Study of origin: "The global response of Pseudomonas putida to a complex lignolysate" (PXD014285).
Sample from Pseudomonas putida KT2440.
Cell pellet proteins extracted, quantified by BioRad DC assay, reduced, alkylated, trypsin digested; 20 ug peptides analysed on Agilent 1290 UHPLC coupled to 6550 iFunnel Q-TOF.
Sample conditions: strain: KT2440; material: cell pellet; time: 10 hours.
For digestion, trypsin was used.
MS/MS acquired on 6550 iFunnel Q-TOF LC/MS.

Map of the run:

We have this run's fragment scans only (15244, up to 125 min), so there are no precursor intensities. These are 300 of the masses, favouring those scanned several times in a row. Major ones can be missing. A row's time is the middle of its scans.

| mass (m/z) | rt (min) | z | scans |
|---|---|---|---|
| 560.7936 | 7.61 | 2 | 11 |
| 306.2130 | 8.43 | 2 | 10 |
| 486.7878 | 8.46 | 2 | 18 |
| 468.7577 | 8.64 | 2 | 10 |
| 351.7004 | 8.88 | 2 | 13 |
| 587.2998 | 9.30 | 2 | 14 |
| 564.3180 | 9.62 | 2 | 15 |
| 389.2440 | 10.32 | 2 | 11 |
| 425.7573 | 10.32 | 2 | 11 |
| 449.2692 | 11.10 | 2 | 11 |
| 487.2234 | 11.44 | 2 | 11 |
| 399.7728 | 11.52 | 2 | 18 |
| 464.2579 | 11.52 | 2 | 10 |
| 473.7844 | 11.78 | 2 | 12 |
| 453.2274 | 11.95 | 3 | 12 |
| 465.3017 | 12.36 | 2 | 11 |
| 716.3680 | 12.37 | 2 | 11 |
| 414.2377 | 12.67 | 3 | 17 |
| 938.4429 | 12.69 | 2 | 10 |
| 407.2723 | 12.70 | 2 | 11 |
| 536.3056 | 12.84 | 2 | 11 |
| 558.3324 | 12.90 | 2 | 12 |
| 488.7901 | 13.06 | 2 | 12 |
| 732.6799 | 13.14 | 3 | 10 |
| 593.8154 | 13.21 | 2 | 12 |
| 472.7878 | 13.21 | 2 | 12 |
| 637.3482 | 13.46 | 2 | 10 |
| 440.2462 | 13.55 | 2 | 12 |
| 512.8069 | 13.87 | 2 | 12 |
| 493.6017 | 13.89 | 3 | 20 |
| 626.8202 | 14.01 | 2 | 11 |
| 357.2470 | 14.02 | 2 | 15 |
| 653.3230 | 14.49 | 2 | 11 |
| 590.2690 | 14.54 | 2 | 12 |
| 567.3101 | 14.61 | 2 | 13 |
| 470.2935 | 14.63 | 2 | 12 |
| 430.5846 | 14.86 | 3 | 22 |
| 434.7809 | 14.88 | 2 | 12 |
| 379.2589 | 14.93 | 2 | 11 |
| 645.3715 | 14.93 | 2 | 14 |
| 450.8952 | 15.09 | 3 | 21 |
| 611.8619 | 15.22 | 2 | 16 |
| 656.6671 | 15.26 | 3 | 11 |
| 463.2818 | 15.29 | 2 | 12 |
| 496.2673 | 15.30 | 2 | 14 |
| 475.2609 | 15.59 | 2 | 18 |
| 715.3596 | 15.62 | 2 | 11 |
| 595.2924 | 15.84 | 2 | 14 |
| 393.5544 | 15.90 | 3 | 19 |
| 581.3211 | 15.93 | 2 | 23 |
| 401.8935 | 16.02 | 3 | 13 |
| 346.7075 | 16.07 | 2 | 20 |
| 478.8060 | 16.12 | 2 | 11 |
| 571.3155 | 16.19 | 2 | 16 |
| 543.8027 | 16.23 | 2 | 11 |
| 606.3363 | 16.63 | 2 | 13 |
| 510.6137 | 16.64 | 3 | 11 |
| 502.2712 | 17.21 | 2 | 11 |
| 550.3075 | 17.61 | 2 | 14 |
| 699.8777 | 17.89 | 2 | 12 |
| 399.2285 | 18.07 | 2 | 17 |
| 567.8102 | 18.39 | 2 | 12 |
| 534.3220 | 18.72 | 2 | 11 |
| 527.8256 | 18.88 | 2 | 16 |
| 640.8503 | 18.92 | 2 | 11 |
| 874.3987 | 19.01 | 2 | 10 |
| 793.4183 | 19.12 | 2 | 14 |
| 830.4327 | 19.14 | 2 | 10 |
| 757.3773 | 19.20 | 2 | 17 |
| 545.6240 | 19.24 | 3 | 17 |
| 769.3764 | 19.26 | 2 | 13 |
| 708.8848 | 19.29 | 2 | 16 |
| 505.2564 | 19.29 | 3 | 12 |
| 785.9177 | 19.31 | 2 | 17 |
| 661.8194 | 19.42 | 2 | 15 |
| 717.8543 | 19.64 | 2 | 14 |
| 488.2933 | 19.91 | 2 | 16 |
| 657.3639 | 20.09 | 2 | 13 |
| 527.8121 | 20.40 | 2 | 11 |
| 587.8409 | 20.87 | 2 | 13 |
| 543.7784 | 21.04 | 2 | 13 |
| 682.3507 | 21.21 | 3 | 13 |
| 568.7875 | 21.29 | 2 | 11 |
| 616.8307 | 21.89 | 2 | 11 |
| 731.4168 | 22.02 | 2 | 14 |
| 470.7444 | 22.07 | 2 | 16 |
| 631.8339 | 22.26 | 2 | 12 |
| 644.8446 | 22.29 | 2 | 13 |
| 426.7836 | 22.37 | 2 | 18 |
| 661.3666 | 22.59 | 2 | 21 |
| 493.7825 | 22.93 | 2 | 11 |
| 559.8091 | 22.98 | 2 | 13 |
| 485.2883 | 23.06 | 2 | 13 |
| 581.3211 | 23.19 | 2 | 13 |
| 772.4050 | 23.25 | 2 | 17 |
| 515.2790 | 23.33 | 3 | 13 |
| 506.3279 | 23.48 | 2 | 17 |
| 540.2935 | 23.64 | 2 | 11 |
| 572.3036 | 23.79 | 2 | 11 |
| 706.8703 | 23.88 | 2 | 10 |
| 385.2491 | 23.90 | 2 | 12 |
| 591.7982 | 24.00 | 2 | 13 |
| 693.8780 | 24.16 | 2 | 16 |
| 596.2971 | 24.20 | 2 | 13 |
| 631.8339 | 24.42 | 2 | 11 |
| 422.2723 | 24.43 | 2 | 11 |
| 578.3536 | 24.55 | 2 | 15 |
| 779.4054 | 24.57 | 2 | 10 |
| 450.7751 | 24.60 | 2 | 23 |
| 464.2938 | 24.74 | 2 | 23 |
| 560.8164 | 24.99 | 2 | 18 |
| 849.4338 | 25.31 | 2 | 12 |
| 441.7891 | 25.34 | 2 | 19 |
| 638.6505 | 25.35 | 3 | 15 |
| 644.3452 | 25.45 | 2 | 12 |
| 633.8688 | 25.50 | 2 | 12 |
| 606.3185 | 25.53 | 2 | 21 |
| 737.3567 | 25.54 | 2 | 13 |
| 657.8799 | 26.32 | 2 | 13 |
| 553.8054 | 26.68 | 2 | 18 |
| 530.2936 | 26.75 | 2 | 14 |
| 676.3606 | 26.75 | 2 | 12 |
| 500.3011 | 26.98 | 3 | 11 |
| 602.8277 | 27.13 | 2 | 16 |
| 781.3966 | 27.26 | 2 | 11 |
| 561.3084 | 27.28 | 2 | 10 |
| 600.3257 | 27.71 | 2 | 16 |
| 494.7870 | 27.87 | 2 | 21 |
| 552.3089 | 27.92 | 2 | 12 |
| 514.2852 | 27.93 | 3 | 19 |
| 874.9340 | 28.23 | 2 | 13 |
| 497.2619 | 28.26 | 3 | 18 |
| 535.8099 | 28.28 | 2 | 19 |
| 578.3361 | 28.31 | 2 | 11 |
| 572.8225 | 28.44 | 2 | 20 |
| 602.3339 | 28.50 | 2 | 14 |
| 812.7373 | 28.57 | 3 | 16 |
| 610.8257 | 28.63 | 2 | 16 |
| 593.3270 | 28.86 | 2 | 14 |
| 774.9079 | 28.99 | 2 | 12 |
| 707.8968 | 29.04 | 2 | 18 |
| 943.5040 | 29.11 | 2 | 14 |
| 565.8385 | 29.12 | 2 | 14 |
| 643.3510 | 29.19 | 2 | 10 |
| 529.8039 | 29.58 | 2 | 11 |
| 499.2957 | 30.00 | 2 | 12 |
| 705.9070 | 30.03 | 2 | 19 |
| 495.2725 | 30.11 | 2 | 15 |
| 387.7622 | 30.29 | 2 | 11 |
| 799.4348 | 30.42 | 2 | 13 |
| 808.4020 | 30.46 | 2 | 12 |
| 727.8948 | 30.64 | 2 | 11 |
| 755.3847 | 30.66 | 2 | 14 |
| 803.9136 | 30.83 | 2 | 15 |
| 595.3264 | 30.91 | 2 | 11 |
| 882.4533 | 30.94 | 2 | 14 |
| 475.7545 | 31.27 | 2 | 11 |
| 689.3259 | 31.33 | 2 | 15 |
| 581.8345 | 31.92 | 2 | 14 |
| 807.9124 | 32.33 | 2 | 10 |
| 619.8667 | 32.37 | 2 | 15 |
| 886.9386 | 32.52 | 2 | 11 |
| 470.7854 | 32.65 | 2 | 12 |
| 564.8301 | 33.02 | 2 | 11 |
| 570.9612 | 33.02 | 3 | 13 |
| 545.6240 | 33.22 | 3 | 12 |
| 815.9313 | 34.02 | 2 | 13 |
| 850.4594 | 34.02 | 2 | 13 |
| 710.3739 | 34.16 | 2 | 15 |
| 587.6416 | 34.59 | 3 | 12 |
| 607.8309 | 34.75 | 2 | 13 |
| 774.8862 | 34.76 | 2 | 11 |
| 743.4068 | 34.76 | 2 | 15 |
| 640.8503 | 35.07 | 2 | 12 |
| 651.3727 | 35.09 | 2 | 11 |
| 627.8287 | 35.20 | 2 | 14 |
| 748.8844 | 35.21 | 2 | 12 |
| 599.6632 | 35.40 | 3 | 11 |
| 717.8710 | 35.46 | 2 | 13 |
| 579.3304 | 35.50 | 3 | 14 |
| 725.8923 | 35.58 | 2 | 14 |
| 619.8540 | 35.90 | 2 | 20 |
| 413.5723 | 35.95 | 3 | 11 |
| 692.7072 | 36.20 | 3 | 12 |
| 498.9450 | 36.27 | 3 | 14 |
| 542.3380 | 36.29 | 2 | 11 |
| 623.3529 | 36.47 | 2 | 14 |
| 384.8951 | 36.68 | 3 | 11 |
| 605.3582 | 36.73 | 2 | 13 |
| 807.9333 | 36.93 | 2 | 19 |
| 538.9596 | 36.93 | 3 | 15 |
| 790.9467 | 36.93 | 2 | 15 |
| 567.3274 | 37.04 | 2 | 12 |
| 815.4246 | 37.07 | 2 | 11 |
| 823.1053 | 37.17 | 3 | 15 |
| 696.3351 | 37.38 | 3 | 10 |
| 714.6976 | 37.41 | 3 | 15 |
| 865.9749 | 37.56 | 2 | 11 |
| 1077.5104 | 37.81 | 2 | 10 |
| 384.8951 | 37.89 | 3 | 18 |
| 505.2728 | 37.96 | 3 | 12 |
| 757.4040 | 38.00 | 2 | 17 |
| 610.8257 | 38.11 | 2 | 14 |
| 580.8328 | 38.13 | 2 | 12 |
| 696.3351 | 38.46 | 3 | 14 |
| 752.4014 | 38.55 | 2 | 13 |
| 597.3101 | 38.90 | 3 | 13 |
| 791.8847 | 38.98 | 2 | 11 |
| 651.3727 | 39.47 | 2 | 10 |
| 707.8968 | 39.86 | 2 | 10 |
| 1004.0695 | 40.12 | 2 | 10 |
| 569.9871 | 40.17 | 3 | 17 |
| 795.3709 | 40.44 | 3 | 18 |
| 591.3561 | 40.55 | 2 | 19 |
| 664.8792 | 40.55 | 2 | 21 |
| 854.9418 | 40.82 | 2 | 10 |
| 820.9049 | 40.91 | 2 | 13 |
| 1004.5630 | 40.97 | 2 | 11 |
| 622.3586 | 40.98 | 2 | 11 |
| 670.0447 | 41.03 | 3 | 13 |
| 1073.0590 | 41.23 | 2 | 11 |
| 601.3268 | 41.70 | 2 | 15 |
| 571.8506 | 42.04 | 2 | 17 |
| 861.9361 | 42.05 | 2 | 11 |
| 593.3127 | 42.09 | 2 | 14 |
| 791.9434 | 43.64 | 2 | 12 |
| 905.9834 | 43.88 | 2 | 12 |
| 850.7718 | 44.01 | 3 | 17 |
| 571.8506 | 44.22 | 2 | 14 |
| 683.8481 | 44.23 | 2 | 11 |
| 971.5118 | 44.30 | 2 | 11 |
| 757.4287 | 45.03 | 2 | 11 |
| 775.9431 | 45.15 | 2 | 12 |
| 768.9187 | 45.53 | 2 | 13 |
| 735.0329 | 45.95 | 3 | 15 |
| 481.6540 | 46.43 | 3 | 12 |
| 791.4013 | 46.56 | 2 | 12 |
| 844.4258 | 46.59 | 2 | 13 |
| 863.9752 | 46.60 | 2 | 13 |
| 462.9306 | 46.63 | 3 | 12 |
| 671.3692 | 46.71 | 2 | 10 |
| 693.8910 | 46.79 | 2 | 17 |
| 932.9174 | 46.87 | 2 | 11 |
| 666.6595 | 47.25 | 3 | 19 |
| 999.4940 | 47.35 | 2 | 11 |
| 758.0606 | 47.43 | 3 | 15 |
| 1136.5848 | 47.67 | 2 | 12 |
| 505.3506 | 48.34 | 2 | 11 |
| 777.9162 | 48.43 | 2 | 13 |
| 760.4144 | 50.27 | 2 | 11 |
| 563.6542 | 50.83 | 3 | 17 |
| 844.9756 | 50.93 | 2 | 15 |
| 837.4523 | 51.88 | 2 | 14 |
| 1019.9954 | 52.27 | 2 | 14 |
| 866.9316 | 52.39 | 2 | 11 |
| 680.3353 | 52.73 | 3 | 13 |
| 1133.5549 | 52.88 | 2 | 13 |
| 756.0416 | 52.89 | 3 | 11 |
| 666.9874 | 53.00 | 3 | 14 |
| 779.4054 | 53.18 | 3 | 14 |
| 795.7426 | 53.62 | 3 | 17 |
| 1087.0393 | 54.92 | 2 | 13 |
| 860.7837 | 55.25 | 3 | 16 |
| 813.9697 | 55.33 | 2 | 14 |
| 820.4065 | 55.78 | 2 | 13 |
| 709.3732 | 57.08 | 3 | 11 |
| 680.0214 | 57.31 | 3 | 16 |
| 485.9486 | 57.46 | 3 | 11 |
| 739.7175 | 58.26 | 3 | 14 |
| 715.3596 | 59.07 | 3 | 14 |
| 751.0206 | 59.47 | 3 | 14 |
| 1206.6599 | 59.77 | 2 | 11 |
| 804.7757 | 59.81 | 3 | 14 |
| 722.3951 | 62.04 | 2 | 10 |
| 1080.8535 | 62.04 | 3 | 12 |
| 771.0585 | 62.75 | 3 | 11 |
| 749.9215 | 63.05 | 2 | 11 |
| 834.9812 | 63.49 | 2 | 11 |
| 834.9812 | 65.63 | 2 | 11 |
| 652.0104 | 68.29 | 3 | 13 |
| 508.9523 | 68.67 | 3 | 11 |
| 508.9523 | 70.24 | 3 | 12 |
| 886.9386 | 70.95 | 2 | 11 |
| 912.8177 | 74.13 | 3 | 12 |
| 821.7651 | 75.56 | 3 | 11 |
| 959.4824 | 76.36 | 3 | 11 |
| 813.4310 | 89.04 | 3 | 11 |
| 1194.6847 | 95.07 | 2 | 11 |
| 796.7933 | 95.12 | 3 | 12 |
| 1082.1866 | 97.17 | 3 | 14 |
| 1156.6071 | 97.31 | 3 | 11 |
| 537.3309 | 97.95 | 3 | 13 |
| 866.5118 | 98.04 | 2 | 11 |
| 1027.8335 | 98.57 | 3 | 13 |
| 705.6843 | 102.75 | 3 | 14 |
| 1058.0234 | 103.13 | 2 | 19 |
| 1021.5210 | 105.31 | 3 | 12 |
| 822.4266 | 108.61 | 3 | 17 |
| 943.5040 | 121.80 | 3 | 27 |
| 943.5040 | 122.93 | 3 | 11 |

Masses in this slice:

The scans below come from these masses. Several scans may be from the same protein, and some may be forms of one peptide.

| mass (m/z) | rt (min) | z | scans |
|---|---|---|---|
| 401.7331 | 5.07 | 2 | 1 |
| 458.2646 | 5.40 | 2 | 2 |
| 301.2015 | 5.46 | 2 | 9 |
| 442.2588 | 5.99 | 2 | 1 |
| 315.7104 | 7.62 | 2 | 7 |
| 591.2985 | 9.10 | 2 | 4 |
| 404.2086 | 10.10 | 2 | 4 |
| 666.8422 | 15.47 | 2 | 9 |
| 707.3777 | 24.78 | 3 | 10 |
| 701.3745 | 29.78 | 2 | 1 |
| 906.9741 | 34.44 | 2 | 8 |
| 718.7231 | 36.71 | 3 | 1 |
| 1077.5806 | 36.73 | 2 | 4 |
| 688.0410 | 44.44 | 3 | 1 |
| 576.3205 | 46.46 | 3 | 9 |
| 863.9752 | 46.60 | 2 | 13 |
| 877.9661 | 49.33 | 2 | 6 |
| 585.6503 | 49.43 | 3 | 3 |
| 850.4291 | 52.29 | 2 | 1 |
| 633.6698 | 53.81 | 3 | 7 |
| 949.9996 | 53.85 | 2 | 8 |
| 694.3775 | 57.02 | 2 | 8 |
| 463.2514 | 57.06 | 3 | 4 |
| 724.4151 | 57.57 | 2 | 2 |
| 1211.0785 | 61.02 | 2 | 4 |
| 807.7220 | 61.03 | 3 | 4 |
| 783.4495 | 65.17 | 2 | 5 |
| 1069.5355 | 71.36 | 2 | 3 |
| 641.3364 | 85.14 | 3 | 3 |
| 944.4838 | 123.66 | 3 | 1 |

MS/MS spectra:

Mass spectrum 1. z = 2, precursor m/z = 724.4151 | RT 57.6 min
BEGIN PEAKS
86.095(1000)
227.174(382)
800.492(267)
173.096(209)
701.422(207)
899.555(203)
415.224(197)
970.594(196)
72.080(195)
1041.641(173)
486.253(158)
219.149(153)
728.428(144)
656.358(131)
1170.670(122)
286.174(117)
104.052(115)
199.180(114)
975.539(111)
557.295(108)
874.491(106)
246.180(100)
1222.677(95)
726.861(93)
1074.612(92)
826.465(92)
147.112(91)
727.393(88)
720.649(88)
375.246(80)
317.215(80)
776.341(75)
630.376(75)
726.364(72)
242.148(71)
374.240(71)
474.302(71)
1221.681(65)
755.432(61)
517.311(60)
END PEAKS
Top candidate: ILFVTSEIADLVK (0.99)
From: Glycogen synthase (glgA, Q88FN9)
Peak assignments:
ion	m/z
y1	147.112
y2	246.180
y8	874.491
y9	975.539
y10	1074.612
y11	1221.681
b2	227.174
b3	374.240
a2	199.180
Imm-V	72.080
Imm-L/I	86.095
y11 isotope	1222.677

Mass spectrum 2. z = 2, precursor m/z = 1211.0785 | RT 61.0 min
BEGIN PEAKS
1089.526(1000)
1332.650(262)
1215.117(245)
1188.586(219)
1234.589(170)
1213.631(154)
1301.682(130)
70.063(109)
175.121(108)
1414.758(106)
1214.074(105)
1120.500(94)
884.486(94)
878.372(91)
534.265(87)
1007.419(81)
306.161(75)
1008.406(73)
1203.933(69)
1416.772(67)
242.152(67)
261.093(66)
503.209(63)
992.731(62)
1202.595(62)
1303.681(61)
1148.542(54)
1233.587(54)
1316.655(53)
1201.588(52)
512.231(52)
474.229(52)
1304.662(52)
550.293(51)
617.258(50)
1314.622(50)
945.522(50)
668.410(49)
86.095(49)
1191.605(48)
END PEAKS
Top candidate: LAGMEDGFGEILVPTEEVVEMR (0.90)
From: Transcription termination/antitermination protein NusG (nusG, Q88QP6)
Peak assignments:
ion	m/z
y1	175.121
y2	306.161
y4	534.265
y9	1089.526
y10	1188.586
y11	1301.682
y12	1414.758
b3	242.152
b6	617.258
b9	878.372
b10	1007.419
b11	1120.500
b12	1233.587
b13	1332.650
b13-H2O	1314.622
a13	1304.662
prec-NH3++	1202.595
internal-ME	261.093
Imm-P	70.063
Imm-L/I	86.095

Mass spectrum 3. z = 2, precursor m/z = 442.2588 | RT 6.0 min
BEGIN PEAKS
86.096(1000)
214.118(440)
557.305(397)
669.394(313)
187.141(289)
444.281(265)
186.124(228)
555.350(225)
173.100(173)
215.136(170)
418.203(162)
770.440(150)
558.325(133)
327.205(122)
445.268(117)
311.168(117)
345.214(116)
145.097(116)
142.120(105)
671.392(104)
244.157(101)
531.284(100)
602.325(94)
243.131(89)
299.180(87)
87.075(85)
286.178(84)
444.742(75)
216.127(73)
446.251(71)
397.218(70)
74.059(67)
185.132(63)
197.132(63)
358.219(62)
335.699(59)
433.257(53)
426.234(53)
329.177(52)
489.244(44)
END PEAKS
Top candidate: ITNPITPK (0.90)
From: Uncharacterized protein (PP_3904, Q88G22)
Peak assignments:
ion	m/z
y3	345.214
y5	555.350
y6	669.394
y7	770.440
b4	426.234
y3-H2O	327.205
b3-H2O	311.168
prec-H2O++	433.257
Imm-T	74.059
Imm-L/I	86.096

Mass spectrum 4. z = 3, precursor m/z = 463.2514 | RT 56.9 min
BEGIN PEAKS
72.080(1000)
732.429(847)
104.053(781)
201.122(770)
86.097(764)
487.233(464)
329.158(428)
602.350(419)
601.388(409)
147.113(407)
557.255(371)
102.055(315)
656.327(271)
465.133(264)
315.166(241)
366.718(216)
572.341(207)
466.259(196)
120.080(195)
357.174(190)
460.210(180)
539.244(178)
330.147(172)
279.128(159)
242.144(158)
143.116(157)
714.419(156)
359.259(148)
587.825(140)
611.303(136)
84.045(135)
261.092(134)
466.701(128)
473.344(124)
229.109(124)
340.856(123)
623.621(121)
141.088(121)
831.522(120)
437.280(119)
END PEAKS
Top candidate: DLQEAVMELIVK (0.99)
From: S-adenosylmethionine synthase (metK, Q88D60)
Peak assignments:
ion	m/z
y1	147.113
y3	359.259
y5	601.388
y6	732.429
y6++	366.718
b3	357.174
b5	557.255
b6	656.327
y6-H2O	714.419
b5-H2O	539.244
a2	201.122
Imm-V	72.080
Imm-E-H2O	84.045
Imm-L/I	86.097
Imm-E	102.055
Imm-M	104.053

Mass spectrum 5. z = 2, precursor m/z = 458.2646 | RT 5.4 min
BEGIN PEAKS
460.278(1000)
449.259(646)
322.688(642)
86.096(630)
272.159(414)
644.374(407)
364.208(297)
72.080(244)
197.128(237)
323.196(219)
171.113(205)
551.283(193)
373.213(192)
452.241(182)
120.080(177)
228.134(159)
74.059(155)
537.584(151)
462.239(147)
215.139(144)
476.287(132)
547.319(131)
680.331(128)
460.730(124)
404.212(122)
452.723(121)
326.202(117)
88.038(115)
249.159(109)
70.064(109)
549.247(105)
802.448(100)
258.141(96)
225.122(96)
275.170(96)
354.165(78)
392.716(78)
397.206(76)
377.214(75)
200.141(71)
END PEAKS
Top candidate: IGTPAVTTR (0.45); alternatively LGTPAVTTR (0.45)
From: Serine hydroxymethyltransferase 1 (glyA1, Q88R12)
Peak assignments, assuming the first:
ion	m/z
y3	377.214
y4	476.287
y5	547.319
y6	644.374
y6++	322.688
y7++	373.213
y8	802.448
b2	171.113
b3	272.159
y7-H2O++	364.208
y8-H2O++	392.716
prec-H2O++	449.259
Imm-P	70.064
Imm-V	72.080
Imm-T	74.059
Imm-L/I	86.096

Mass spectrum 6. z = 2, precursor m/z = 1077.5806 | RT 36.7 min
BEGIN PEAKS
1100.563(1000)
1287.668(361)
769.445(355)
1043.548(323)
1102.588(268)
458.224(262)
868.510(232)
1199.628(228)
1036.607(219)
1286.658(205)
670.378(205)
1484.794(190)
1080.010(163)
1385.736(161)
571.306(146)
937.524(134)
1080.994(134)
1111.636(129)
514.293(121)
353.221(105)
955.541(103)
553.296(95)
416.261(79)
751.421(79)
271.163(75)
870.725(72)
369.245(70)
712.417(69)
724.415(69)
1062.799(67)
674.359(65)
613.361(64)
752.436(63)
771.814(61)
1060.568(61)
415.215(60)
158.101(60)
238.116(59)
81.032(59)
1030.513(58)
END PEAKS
Top candidate: GVATEIVVVSVGPTTAQEQLR (0.90)
From: Electron transfer flavoprotein subunit beta (etfB, Q88F96)
Peak assignments:
ion	m/z
y3	416.261
y9	1043.548
y10	1100.563
y11	1199.628
y12	1286.658
y13	1385.736
y14	1484.794
b5	458.224
b6	571.306
b7	670.378
b8	769.445
b9	868.510
b10	955.541
b12	1111.636
b6-H2O	553.296
b8-H2O	751.421
b10-H2O	937.524
b11-H2O	1036.607
internal-ATEI	415.215

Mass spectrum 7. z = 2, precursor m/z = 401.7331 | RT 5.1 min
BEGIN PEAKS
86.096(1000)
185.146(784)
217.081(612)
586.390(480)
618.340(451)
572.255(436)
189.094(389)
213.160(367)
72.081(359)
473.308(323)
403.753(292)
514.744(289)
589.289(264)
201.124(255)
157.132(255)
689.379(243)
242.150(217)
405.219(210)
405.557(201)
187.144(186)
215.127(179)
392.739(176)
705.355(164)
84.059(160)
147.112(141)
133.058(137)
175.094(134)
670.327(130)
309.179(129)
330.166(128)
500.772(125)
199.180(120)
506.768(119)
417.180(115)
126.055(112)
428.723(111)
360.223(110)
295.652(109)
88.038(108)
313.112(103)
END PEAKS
Top candidate: SEILVNK (0.45); alternatively SELLVNK (0.45)
From: Peptide methionine sulfoxide reductase MsrA (msrA, Q88QZ8)
Peak assignments, assuming the first:
ion	m/z
y1	147.112
y3	360.223
y4	473.308
y5	586.390
b2	217.081
b3	330.166
Imm-V	72.081
Imm-L/I	86.096

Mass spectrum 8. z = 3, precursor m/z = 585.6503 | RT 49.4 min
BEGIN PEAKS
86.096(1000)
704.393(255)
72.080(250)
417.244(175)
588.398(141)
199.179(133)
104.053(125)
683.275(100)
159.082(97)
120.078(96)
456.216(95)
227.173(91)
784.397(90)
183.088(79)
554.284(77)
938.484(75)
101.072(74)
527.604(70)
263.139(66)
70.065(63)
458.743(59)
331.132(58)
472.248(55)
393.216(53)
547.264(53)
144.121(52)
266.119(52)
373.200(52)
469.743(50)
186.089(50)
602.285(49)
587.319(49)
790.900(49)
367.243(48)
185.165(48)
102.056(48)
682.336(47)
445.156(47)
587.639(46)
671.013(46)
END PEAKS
Top candidate: ILIVDDDPGLSSLLER (0.90)
From: DNA-binding dual transcriptional regulator OmpR (ompR, Q88R87)
Peak assignments:
ion	m/z
y3	417.244
y6	704.393
b2	227.173
b7	784.397
b9	938.484
a2	199.179
internal-VDDD	445.156
Imm-P	70.065
Imm-V	72.080
Imm-L/I	86.096
Imm-E	102.056

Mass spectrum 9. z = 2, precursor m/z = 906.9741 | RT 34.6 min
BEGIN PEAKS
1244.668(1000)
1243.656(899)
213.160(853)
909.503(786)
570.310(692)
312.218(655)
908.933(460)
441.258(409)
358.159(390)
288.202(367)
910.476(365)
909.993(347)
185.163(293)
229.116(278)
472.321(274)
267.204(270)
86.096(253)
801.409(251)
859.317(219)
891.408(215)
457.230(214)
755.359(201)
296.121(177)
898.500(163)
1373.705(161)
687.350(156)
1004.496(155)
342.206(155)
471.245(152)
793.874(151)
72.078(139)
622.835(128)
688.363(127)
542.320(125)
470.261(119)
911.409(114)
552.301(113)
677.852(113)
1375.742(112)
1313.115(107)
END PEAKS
Top candidate: VLVEEPSEEDTIAILR (0.90)
From: Chaperone protein ClpB (clpB, Q88Q71)
Peak assignments:
ion	m/z
y2	288.202
y4	472.321
y11	1243.656
b2	213.160
b5	570.310
b5-H2O	552.301
a2	185.163
a5	542.320
internal-VEE	358.159
internal-LVEE	471.245
Imm-L/I	86.096
y11 isotope	1244.668

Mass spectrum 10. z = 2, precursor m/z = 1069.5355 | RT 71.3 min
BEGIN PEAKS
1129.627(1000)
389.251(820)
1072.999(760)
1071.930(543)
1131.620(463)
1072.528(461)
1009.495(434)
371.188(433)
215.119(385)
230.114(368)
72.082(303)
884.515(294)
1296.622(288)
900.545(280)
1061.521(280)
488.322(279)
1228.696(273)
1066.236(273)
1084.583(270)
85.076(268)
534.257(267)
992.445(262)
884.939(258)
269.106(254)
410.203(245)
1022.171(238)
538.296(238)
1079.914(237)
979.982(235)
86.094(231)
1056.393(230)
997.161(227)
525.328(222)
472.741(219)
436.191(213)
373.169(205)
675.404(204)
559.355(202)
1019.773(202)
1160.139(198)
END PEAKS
Top candidate: GVDVYFDNVGGDILDAVLTR (0.90)
From: Alcohol dehydrogenase, zinc-containing (PP_1816, Q88LW1)
Peak assignments:
ion	m/z
y3	389.251
y4	488.322
y5	559.355
y8	900.545
y11	1129.627
y12	1228.696
b4	371.188
b5	534.257
b9-NH3	992.445
Imm-V	72.082
Imm-L/I	86.094

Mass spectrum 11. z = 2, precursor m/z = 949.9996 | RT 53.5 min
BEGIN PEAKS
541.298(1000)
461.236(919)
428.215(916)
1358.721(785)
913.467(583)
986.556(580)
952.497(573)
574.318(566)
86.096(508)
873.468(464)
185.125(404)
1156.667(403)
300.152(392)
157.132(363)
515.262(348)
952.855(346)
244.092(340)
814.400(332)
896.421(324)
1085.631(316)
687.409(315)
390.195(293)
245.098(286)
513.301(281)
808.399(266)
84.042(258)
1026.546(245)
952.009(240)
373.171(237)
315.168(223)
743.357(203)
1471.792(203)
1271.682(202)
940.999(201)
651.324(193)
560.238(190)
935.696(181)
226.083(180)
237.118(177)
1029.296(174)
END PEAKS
Top candidate: IADQISDAVLDAIIAQDK (0.99)
From: S-adenosylmethionine synthase (metK, Q88D60)
Peak assignments:
ion	m/z
y3	390.195
y4	461.236
y5	574.318
y6	687.409
y8	873.468
y9	986.556
y10	1085.631
y11	1156.667
y12	1271.682
y13	1358.721
y14	1471.792
b2	185.125
b3	300.152
b4	428.215
b5	541.298
b7	743.357
b8	814.400
b9	913.467
b10	1026.546
y3-NH3	373.171
b9-NH3	896.421
a2	157.132
a5	513.301
prec-H2O++	940.999
internal-DQ	244.092
Imm-L/I	86.096

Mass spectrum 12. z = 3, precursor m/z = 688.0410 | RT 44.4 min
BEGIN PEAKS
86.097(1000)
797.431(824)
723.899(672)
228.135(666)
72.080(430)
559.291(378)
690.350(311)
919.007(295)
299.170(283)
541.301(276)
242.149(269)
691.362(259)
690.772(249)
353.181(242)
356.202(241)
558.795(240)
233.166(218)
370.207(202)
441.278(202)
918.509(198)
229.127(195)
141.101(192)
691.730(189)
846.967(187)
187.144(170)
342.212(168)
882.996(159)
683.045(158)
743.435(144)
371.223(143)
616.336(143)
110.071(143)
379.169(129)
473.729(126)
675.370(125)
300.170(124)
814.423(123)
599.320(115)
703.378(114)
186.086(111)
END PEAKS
Top candidate: LNAAVFPGAQGGPLMHVIAAK (0.90)
From: Serine hydroxymethyltransferase 1 (glyA1, Q88R12)
Peak assignments:
ion	m/z
y14++	675.370
y15++	723.899
y16++	797.431
y17++	846.967
b2	228.135
b3	299.170
b4	370.207
b6	616.336
b4-NH3	353.181
b6-NH3	599.320
a4	342.212
internal-NA	186.086
internal-AAV	242.149
Imm-V	72.080
Imm-L/I	86.097
Imm-H	110.071

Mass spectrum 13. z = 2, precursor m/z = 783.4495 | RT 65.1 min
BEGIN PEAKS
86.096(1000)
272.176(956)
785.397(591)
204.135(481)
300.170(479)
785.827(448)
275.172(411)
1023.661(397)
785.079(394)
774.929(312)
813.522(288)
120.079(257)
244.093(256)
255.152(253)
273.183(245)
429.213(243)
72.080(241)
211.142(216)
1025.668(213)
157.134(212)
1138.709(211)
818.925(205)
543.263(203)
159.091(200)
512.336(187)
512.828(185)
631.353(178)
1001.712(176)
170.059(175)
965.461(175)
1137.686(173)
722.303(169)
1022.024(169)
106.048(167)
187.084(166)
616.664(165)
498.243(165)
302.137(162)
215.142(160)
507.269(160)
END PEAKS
Top candidate: WIENPLAQLILAGK (0.90)
From: Chaperone protein ClpB (clpB, Q88Q71)
Peak assignments:
ion	m/z
y2	204.135
y3	275.172
y8	813.522
y10	1023.661
y10++	512.336
y11	1137.686
b2	300.170
b3	429.213
b4	543.263
a2	272.176
prec-NH3++	774.929
internal-EN	244.093
Imm-L/I	86.096
Imm-W	159.091

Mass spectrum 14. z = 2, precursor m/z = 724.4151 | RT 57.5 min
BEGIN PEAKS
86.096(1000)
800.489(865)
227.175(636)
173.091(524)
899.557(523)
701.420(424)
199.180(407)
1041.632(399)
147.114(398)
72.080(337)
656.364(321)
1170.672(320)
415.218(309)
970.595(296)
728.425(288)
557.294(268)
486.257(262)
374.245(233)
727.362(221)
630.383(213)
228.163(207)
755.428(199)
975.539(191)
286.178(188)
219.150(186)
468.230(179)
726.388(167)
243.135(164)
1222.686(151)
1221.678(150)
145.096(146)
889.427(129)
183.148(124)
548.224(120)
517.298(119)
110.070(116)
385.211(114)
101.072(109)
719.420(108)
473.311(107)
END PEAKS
Same precursor as scan 1 and at about the same time. Shared peaks include scan 1's b2, b3, y1, y9 and y11.
Top candidate: ILFVTSEIADLVK (0.90)
From: Glycogen synthase (glgA, Q88FN9)
Peak assignments:
ion	m/z
y1	147.114
y9	975.539
y11	1221.678
b2	227.175
b3	374.245
b4	473.311
a2	199.180
Imm-V	72.080
Imm-L/I	86.096
y11 isotope	1222.686

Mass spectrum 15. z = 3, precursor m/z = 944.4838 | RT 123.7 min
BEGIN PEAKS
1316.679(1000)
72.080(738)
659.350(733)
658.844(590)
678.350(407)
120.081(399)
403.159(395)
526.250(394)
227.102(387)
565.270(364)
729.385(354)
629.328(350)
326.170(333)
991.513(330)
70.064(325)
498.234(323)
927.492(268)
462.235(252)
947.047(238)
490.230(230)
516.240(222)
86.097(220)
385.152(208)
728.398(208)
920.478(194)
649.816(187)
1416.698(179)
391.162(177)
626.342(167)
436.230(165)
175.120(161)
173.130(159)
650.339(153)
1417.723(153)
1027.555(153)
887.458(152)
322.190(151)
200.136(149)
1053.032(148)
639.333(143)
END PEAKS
Top candidate: DWTLLVQAVDQFVPEVAELLENFR (0.99)
From: JmjC domain-containing protein (PP_4017, Q88FR6)
Peak assignments:
ion	m/z
y1	175.120
y2	322.190
y3	436.230
y4	565.270
y5	678.350
y7	920.478
y8	991.513
y11	1316.679
y11++	658.844
b3	403.159
b4	516.240
b5	629.328
b6	728.398
b8	927.492
b12	1416.698
y11-NH3++	650.339
b3-H2O	385.152
b4-H2O	498.234
internal-PE	227.102
internal-VPE	326.170
internal-DQF	391.162
internal-VDQF	490.230
internal-PEVAE	526.250
internal-PEVAEL	639.333
Imm-P	70.064
Imm-V	72.080
Imm-L/I	86.097
Imm-F	120.081
y11++ isotope	659.350

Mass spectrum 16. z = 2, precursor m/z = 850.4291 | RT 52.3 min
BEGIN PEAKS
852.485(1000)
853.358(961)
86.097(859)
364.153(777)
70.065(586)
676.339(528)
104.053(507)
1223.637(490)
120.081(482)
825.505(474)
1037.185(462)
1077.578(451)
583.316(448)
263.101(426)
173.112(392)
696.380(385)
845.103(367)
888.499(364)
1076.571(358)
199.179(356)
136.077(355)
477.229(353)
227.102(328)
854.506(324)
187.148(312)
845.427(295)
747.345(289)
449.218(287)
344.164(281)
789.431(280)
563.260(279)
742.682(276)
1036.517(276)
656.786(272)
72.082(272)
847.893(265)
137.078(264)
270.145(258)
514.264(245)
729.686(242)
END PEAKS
Top candidate: FDTLFSTVLINNMGK (0.99)
From: Protein OrfX2/OrfX3/P47 domain-containing protein (PP_2006, Q88LC9)
Peak assignments:
ion	m/z
y4	449.218
y5	563.260
y6	676.339
y7	789.431
y8	888.499
y10	1076.571
y11	1223.637
b2	263.101
b3	364.153
b4	477.229
Imm-V	72.082
Imm-L/I	86.097
Imm-M	104.053
Imm-F	120.081
y10 isotope	1077.578

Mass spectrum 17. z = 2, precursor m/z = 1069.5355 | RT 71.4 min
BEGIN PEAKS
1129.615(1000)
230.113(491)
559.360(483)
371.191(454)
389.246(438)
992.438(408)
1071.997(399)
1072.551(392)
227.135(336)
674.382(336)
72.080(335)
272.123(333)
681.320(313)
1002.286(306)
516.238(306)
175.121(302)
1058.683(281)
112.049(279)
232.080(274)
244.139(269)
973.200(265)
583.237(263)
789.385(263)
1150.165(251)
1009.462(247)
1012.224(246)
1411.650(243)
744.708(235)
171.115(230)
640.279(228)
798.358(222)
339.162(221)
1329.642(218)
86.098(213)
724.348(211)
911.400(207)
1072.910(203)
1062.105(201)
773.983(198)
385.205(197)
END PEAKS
The same precursor as scan 10 and at about the same time. Recurring here: scan 10's b4, y3, y5 and y11.
Top candidate: GVDVYFDNVGGDILDAVLTR (0.90)
From: Alcohol dehydrogenase, zinc-containing (PP_1816, Q88LW1)
Peak assignments:
ion	m/z
y1	175.121
y3	389.246
y5	559.360
y6	674.382
y11	1129.615
b3	272.123
b4	371.191
b6	681.320
b9	1009.462
b5-H2O	516.238
b9-NH3	992.438
Imm-V	72.080
Imm-L/I	86.098

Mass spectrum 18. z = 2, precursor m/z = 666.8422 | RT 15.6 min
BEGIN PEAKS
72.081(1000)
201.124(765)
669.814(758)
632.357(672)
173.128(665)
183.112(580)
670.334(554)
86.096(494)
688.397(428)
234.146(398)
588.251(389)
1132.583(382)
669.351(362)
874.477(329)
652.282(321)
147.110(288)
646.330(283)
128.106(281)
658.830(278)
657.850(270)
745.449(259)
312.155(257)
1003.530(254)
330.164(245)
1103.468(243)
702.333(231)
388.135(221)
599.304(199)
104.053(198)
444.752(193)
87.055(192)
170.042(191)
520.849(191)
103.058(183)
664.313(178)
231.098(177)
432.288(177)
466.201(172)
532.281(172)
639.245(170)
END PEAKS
Top candidate: VTEEEIAEVVSK (0.99)
From: Chaperone protein ClpB (clpB, Q88Q71)
Peak assignments:
ion	m/z
y2	234.146
y4	432.288
y6	632.357
y7	745.449
y8	874.477
y9	1003.530
y10	1132.583
b2	201.124
b3	330.164
b5	588.251
b2-H2O	183.112
b3-H2O	312.155
a2	173.128
prec-H2O++	657.850
internal-TE	231.098
internal-EEE	388.135
Imm-V	72.081
Imm-L/I	86.096

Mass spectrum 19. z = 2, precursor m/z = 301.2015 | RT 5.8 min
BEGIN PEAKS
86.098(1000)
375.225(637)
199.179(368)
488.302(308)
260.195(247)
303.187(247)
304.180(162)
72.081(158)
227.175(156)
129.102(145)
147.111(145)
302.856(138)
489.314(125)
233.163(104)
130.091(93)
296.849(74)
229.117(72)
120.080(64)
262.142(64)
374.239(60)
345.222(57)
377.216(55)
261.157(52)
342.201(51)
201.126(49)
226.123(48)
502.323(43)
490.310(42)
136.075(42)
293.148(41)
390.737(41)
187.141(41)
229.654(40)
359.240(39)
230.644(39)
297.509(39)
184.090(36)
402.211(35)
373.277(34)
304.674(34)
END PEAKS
Top candidate: no peptide assigned

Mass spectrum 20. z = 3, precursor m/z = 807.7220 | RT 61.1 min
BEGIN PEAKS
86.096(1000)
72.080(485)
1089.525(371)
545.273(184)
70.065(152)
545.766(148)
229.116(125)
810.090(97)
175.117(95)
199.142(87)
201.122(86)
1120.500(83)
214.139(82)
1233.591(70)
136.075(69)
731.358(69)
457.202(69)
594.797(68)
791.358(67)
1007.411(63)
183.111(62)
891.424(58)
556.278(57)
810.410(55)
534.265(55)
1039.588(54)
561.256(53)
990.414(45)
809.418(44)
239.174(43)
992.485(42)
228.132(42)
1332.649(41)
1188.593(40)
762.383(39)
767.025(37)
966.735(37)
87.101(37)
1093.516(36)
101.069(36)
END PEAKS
The same neutral mass as scan 2, in a different charge state and at about the same time. Recurring here: that scan's b10, b11, b12, b13, y1, y4, y9 and y10.
Top candidate: LAGMEDGFGEILVPTEEVVEMR (0.90)
From: Transcription termination/antitermination protein NusG (nusG, Q88QP6)
Peak assignments:
ion	m/z
y1	175.117
y4	534.265
y6	762.383
y7	891.424
y8	992.485
y9	1089.525
y9++	545.273
y10	1188.593
y10++	594.797
b10	1007.411
b11	1120.500
b12	1233.591
b13	1332.649
internal-EV-CO	201.122
internal-EV	229.116
Imm-P	70.065
Imm-V	72.080
Imm-L/I	86.096

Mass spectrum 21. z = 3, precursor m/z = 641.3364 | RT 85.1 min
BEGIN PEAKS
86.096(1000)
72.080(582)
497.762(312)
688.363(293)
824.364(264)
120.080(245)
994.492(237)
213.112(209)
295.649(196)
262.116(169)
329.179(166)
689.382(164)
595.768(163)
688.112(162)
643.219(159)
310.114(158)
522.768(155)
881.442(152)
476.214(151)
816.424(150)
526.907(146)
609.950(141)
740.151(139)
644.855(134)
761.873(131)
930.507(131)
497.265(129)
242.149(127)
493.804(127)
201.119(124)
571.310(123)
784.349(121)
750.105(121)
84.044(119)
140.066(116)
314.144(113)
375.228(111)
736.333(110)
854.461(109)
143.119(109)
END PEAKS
Top candidate: AHPDVFNVLLQVLEDGR (0.90)
From: Chaperone protein ClpB (clpB, Q88Q71)
Peak assignments:
ion	m/z
y4	476.214
y6	688.363
y7	816.424
b9++	497.265
Imm-V	72.080
Imm-E-H2O	84.044
Imm-L/I	86.096
Imm-F	120.080

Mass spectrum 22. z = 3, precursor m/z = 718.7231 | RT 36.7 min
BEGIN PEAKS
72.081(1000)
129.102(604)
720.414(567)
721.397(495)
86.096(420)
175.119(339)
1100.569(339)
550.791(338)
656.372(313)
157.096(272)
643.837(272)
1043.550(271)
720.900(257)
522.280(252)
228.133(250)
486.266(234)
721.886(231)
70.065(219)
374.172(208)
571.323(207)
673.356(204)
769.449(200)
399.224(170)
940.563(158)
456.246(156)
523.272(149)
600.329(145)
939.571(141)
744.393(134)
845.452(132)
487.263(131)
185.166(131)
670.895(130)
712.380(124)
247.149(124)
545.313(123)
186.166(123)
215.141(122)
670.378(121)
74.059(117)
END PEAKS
Same neutral mass as scan 6, at another charge and at about the same time. Shared peaks include that scan's b7, b8, y9 and y10.
Top candidate: GVATEIVVVSVGPTTAQEQLR (0.99)
From: Electron transfer flavoprotein subunit beta (etfB, Q88F96)
Peak assignments:
ion	m/z
y1	175.119
y4	545.313
y5	673.356
y6	744.393
y7	845.452
y9	1043.550
y9++	522.280
y10	1100.569
y10++	550.791
y11++	600.329
y12++	643.837
b2	157.096
b3	228.133
b7	670.378
b8	769.449
a2	129.102
Imm-P	70.065
Imm-V	72.081
Imm-T	74.059
Imm-L/I	86.096

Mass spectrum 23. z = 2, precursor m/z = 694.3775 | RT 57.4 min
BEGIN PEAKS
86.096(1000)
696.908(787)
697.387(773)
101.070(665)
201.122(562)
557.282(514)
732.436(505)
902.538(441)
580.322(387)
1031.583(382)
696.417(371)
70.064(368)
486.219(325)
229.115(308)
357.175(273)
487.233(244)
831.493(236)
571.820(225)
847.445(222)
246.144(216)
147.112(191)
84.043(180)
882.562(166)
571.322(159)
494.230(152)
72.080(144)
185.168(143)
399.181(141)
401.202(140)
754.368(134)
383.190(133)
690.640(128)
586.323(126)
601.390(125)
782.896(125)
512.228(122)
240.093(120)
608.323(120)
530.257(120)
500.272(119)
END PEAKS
Same neutral mass as scan 4, at another charge. The peaks in common include scan 4's b3, y1, y5 and y6.
Top candidate: DLQEAVMELIVK (0.99)
From: S-adenosylmethionine synthase (metK, Q88D60)
Peak assignments:
ion	m/z
y1	147.112
y5	601.390
y6	732.436
y7	831.493
y8	902.538
y9	1031.583
y10++	580.322
b2	229.115
b3	357.175
b4	486.219
y10-H2O++	571.322
a2	201.122
Imm-V	72.080
Imm-E-H2O	84.043
Imm-L/I	86.096
Imm-Q	101.070
y10-H2O++ isotope	571.820

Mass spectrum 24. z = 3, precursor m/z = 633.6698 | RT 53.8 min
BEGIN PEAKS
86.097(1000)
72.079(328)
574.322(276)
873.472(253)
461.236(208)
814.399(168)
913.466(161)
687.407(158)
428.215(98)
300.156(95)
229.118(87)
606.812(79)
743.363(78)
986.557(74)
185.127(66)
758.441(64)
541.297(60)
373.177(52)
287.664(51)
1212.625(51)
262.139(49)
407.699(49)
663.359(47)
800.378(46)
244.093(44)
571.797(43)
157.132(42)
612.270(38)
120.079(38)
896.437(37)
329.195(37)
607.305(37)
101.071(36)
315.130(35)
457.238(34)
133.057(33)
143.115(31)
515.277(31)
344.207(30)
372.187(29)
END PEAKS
Same neutral mass as scan 11, in a different charge state and at about the same time. Recurring here: that scan's b7, b8, b9, y4, y5, y6, y8 and y9.
Top candidate: IADQISDAVLDAIIAQDK (0.99)
From: S-adenosylmethionine synthase (metK, Q88D60)
Peak assignments:
ion	m/z
y2	262.139
y4	461.236
y5	574.322
y5++	287.664
y6	687.407
y6++	344.207
y7	758.441
y8	873.472
y9	986.557
b2	185.127
b3	300.156
b4	428.215
b5	541.297
b7	743.363
b8	814.399
b9	913.466
b12	1212.625
y3-H2O	372.187
y3-NH3	373.177
b9-NH3	896.437
a2	157.132
internal-LD	229.118
internal-DQ	244.093
internal-ADQ	315.130
Imm-V	72.079
Imm-L/I	86.097
Imm-Q	101.071

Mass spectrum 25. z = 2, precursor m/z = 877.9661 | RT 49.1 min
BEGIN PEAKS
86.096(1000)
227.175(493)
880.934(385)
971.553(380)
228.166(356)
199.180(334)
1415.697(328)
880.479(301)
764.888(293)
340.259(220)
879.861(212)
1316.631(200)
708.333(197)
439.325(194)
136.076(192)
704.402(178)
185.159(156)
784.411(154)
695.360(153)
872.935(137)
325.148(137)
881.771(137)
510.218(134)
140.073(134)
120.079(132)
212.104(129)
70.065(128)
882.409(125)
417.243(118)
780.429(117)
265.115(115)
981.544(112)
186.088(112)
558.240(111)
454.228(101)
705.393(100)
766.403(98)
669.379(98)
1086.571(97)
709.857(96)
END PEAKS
Same neutral mass as scan 8, in a different charge state and at about the same time. Recurring here: scan 8's b2, b7, y3 and y6.
Top candidate: ILIVDDDPGLSSLLER (0.90)
From: DNA-binding dual transcriptional regulator OmpR (ompR, Q88R87)
Peak assignments:
ion	m/z
y3	417.243
y6	704.402
y9	971.553
y10	1086.571
y12	1316.631
y13	1415.697
y14++	764.888
b2	227.175
b3	340.259
b4	439.325
b6	669.379
b7	784.411
b7-H2O	766.403
a2	199.180
Imm-P	70.065
Imm-L/I	86.096

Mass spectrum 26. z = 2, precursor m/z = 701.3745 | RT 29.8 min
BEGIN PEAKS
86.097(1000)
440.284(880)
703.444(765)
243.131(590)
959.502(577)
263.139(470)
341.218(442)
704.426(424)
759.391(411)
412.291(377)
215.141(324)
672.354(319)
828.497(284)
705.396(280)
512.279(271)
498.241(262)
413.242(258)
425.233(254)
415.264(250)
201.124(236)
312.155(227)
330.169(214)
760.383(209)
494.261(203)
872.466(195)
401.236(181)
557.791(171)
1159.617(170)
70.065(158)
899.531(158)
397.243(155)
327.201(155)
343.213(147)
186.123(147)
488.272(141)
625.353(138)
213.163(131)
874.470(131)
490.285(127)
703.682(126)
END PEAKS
Top candidate: ELSLSLSPEALDK (0.99)
From: Chaperone protein ClpB (clpB, Q88Q71)
Peak assignments:
ion	m/z
y6	672.354
y7	759.391
y8	872.466
y9	959.502
y11	1159.617
b2	243.131
b3	330.169
b3-H2O	312.155
b4-H2O	425.233
b5-H2O	512.279
b6-H2O	625.353
a2	215.141
internal-LS	201.124
internal-LSLS	401.236
Imm-P	70.065
Imm-L/I	86.097

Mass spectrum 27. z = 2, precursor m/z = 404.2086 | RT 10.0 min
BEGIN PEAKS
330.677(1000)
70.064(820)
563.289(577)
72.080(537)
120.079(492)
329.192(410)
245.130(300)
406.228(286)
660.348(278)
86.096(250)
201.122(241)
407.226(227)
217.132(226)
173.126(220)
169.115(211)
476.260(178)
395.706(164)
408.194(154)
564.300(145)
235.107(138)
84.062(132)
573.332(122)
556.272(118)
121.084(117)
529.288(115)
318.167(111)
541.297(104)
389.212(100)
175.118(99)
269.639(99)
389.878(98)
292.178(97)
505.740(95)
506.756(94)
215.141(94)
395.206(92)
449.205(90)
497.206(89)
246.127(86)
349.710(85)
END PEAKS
Top candidate: FPSFPGR (0.98)
From: Uncharacterized protein (PP_3904, Q88G22)
Peak assignments:
ion	m/z
y1	175.118
y3	329.192
y4	476.260
y5	563.289
y6	660.348
y6++	330.677
b2	245.130
a2	217.132
prec-H2O++	395.206
internal-SF	235.107
Imm-P	70.064
Imm-F	120.079
Imm-F isotope	121.084

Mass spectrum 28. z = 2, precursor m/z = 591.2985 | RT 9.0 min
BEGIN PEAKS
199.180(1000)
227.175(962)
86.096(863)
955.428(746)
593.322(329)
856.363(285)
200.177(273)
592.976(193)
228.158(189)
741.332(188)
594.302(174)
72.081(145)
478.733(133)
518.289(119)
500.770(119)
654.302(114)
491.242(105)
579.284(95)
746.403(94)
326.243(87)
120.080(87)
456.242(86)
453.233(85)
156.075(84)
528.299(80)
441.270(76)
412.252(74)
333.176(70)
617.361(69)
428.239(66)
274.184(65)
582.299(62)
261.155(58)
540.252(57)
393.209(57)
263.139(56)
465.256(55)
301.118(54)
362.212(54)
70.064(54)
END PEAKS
Top candidate: IIVDSYGGMAR (0.99)
From: S-adenosylmethionine synthase (metK, Q88D60)
Peak assignments:
ion	m/z
y5	491.242
y6	654.302
y7	741.332
y8	856.363
y9	955.428
b2	227.175
b3	326.243
b4	441.270
b5	528.299
a2	199.180
prec-H2O++	582.299
Imm-V	72.081
Imm-L/I	86.096

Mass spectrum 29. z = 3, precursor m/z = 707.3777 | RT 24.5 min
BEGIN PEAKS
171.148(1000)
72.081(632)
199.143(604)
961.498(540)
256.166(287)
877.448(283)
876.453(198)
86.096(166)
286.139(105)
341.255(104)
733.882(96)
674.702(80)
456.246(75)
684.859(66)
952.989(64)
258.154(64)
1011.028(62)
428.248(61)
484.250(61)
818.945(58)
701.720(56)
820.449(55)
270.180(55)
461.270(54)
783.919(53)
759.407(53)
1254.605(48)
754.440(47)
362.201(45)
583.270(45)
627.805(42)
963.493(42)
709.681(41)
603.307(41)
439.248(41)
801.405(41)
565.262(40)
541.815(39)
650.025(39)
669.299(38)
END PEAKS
Top candidate: VVGIDAVVLSTQHNPEVSQK (0.99)
From: S-adenosylmethionine synthase (metK, Q88D60)
Peak assignments:
ion	m/z
y3	362.201
y4	461.270
y7	801.405
y11	1254.605
y11++	627.805
y13++	733.882
y15++	818.945
y16++	876.453
y18++	961.498
y19++	1011.028
b2	199.143
b3	256.166
y18-NH3++	952.989
a2	171.148
internal-VGI	270.180
internal-GID	286.139
Imm-V	72.081
Imm-L/I	86.096

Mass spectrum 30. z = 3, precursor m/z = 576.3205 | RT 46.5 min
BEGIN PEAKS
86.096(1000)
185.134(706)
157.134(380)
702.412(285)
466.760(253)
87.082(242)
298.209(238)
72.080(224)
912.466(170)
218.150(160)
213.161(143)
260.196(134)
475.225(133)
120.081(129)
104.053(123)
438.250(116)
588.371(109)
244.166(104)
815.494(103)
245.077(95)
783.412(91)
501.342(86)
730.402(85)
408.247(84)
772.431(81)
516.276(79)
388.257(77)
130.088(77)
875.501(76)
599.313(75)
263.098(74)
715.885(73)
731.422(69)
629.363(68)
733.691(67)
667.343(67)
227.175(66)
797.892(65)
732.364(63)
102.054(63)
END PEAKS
Top candidate: AILVEAADELNSLAVAK (0.99)
From: Electron transfer flavoprotein subunit beta (etfB, Q88F96)
Peak assignments:
ion	m/z
y2	218.150
y4	388.257
y5	501.342
y6	588.371
y7	702.412
y8	815.494
y8++	408.247
b3	298.209
b8	783.412
b9	912.466
y1-NH3	130.088
a2	157.134
internal-LV	213.161
internal-IL	227.175
internal-DE	245.077
Imm-V	72.080
Imm-L/I	86.096
Imm-E	102.054

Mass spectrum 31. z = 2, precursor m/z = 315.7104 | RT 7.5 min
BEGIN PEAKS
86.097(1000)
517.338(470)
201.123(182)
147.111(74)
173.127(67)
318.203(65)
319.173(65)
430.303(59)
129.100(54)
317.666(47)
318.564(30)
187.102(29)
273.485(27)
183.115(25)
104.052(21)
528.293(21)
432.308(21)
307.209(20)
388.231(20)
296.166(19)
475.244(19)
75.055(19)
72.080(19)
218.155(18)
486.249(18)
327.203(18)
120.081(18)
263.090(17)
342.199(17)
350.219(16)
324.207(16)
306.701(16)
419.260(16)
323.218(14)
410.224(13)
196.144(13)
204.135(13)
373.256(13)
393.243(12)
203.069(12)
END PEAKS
Top candidate: no confident match

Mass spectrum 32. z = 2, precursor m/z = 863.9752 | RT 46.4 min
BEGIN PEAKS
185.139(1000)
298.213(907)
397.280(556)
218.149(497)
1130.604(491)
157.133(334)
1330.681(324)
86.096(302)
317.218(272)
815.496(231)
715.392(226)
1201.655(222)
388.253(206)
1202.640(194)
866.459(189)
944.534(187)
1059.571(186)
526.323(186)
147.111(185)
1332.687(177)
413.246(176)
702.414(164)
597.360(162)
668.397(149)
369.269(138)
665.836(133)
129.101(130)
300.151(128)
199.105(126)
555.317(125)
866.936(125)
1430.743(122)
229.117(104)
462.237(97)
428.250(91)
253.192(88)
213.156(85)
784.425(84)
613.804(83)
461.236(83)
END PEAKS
The same neutral mass as scan 30, in a different charge state and at about the same time. The peaks in common include that scan's b3, y2, y4, y7 and y8.
Top candidate: AILVEAADELNSLAVAK (0.99)
From: Electron transfer flavoprotein subunit beta (etfB, Q88F96)
Peak assignments:
ion	m/z
y1	147.111
y2	218.149
y3	317.218
y4	388.253
y7	702.414
y8	815.496
y9	944.534
y10	1059.571
y11	1130.604
y13	1330.681
b3	298.213
b4	397.280
b5	526.323
b6	597.360
b7	668.397
y1-H2O	129.101
a2	157.133
internal-VE	229.117
internal-LNSL	428.250
Imm-L/I	86.096

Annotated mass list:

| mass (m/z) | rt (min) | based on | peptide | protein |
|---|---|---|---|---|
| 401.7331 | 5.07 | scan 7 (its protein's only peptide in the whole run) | SEILVNK (I or L uncertain) | msrA (rests on one peptide) |
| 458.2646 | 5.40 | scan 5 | IGTPAVTTR (I or L uncertain) | glyA1 |
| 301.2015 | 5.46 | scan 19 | not assigned | - |
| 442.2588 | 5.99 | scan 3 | ITNPITPK | Uncharacterized protein (Q88G22) |
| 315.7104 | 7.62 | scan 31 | not assigned | - |
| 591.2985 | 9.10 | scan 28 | IIVDSYGGMAR | metK |
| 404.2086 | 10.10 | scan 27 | FPSFPGR | Uncharacterized protein (Q88G22) |
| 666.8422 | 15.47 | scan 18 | VTEEEIAEVVSK | clpB |
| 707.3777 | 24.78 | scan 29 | VVGIDAVVLSTQHNPEVSQK | metK |
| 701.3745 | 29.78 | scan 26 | ELSLSLSPEALDK | clpB |
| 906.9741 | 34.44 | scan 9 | VLVEEPSEEDTIAILR | clpB |
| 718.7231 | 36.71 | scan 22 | GVATEIVVVSVGPTTAQEQLR | etfB |
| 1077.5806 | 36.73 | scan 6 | GVATEIVVVSVGPTTAQEQLR | etfB |
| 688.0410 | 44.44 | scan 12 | LNAAVFPGAQGGPLMHVIAAK | glyA1 |
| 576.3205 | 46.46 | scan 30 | AILVEAADELNSLAVAK | etfB |
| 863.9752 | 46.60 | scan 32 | AILVEAADELNSLAVAK | etfB |
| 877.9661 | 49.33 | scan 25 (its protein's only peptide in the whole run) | ILIVDDDPGLSSLLER | ompR (rests on one peptide) |
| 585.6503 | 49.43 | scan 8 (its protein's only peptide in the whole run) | ILIVDDDPGLSSLLER | ompR (rests on one peptide) |
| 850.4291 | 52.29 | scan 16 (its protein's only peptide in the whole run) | FDTLFSTVLINNMGK | Protein OrfX2/OrfX3/P47 domain-containing protein (Q88LC9) (rests on one peptide) |
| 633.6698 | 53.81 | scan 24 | IADQISDAVLDAIIAQDK | metK |
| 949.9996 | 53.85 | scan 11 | IADQISDAVLDAIIAQDK | metK |
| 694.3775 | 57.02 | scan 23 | DLQEAVMELIVK | metK |
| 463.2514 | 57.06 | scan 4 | DLQEAVMELIVK | metK |
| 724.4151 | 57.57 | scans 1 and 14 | ILFVTSEIADLVK | glgA |
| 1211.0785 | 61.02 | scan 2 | LAGMEDGFGEILVPTEEVVEMR | nusG |
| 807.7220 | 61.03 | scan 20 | LAGMEDGFGEILVPTEEVVEMR | nusG |
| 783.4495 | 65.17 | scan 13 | WIENPLAQLILAGK | clpB |
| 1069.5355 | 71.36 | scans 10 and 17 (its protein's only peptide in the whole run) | GVDVYFDNVGGDILDAVLTR | Alcohol dehydrogenase, zinc-containing (Q88LW1) (rests on one peptide) |
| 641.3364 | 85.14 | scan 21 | AHPDVFNVLLQVLEDGR | clpB |
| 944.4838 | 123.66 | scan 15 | DWTLLVQAVDQFVPEVAELLENFR | JmjC domain-containing protein (Q88FR6) |

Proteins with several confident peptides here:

- Scans 3 and 27: 2 peptides of Uncharacterized protein (PP_3904, Q88G22). These scans cover residues 70-84 of its 84 residues.
- Scans 4, 11, 23, 24, 28 and 29: 4 peptides of S-adenosylmethionine synthase (metK, Q88D60). These scans cover residues 20-37, 179-210 and 248-258 of its 396 residues.
- Scans 5 and 12: 2 peptides of Serine hydroxymethyltransferase 1 (glyA1, Q88R12). These scans cover residues 252-272 and 364-372 of its 417 residues.
- Scans 6, 22, 30 and 32: 2 peptides of Electron transfer flavoprotein subunit beta (etfB, Q88F96). These scans cover residues 53-73 and 83-99 of its 249 residues.
- Scans 9, 13, 18, 21 and 26: 5 peptides of Chaperone protein ClpB (clpB, Q88Q71). These scans cover residues 336-351, 531-542, 682-698, 788-800 and 822-835 of its 854 residues.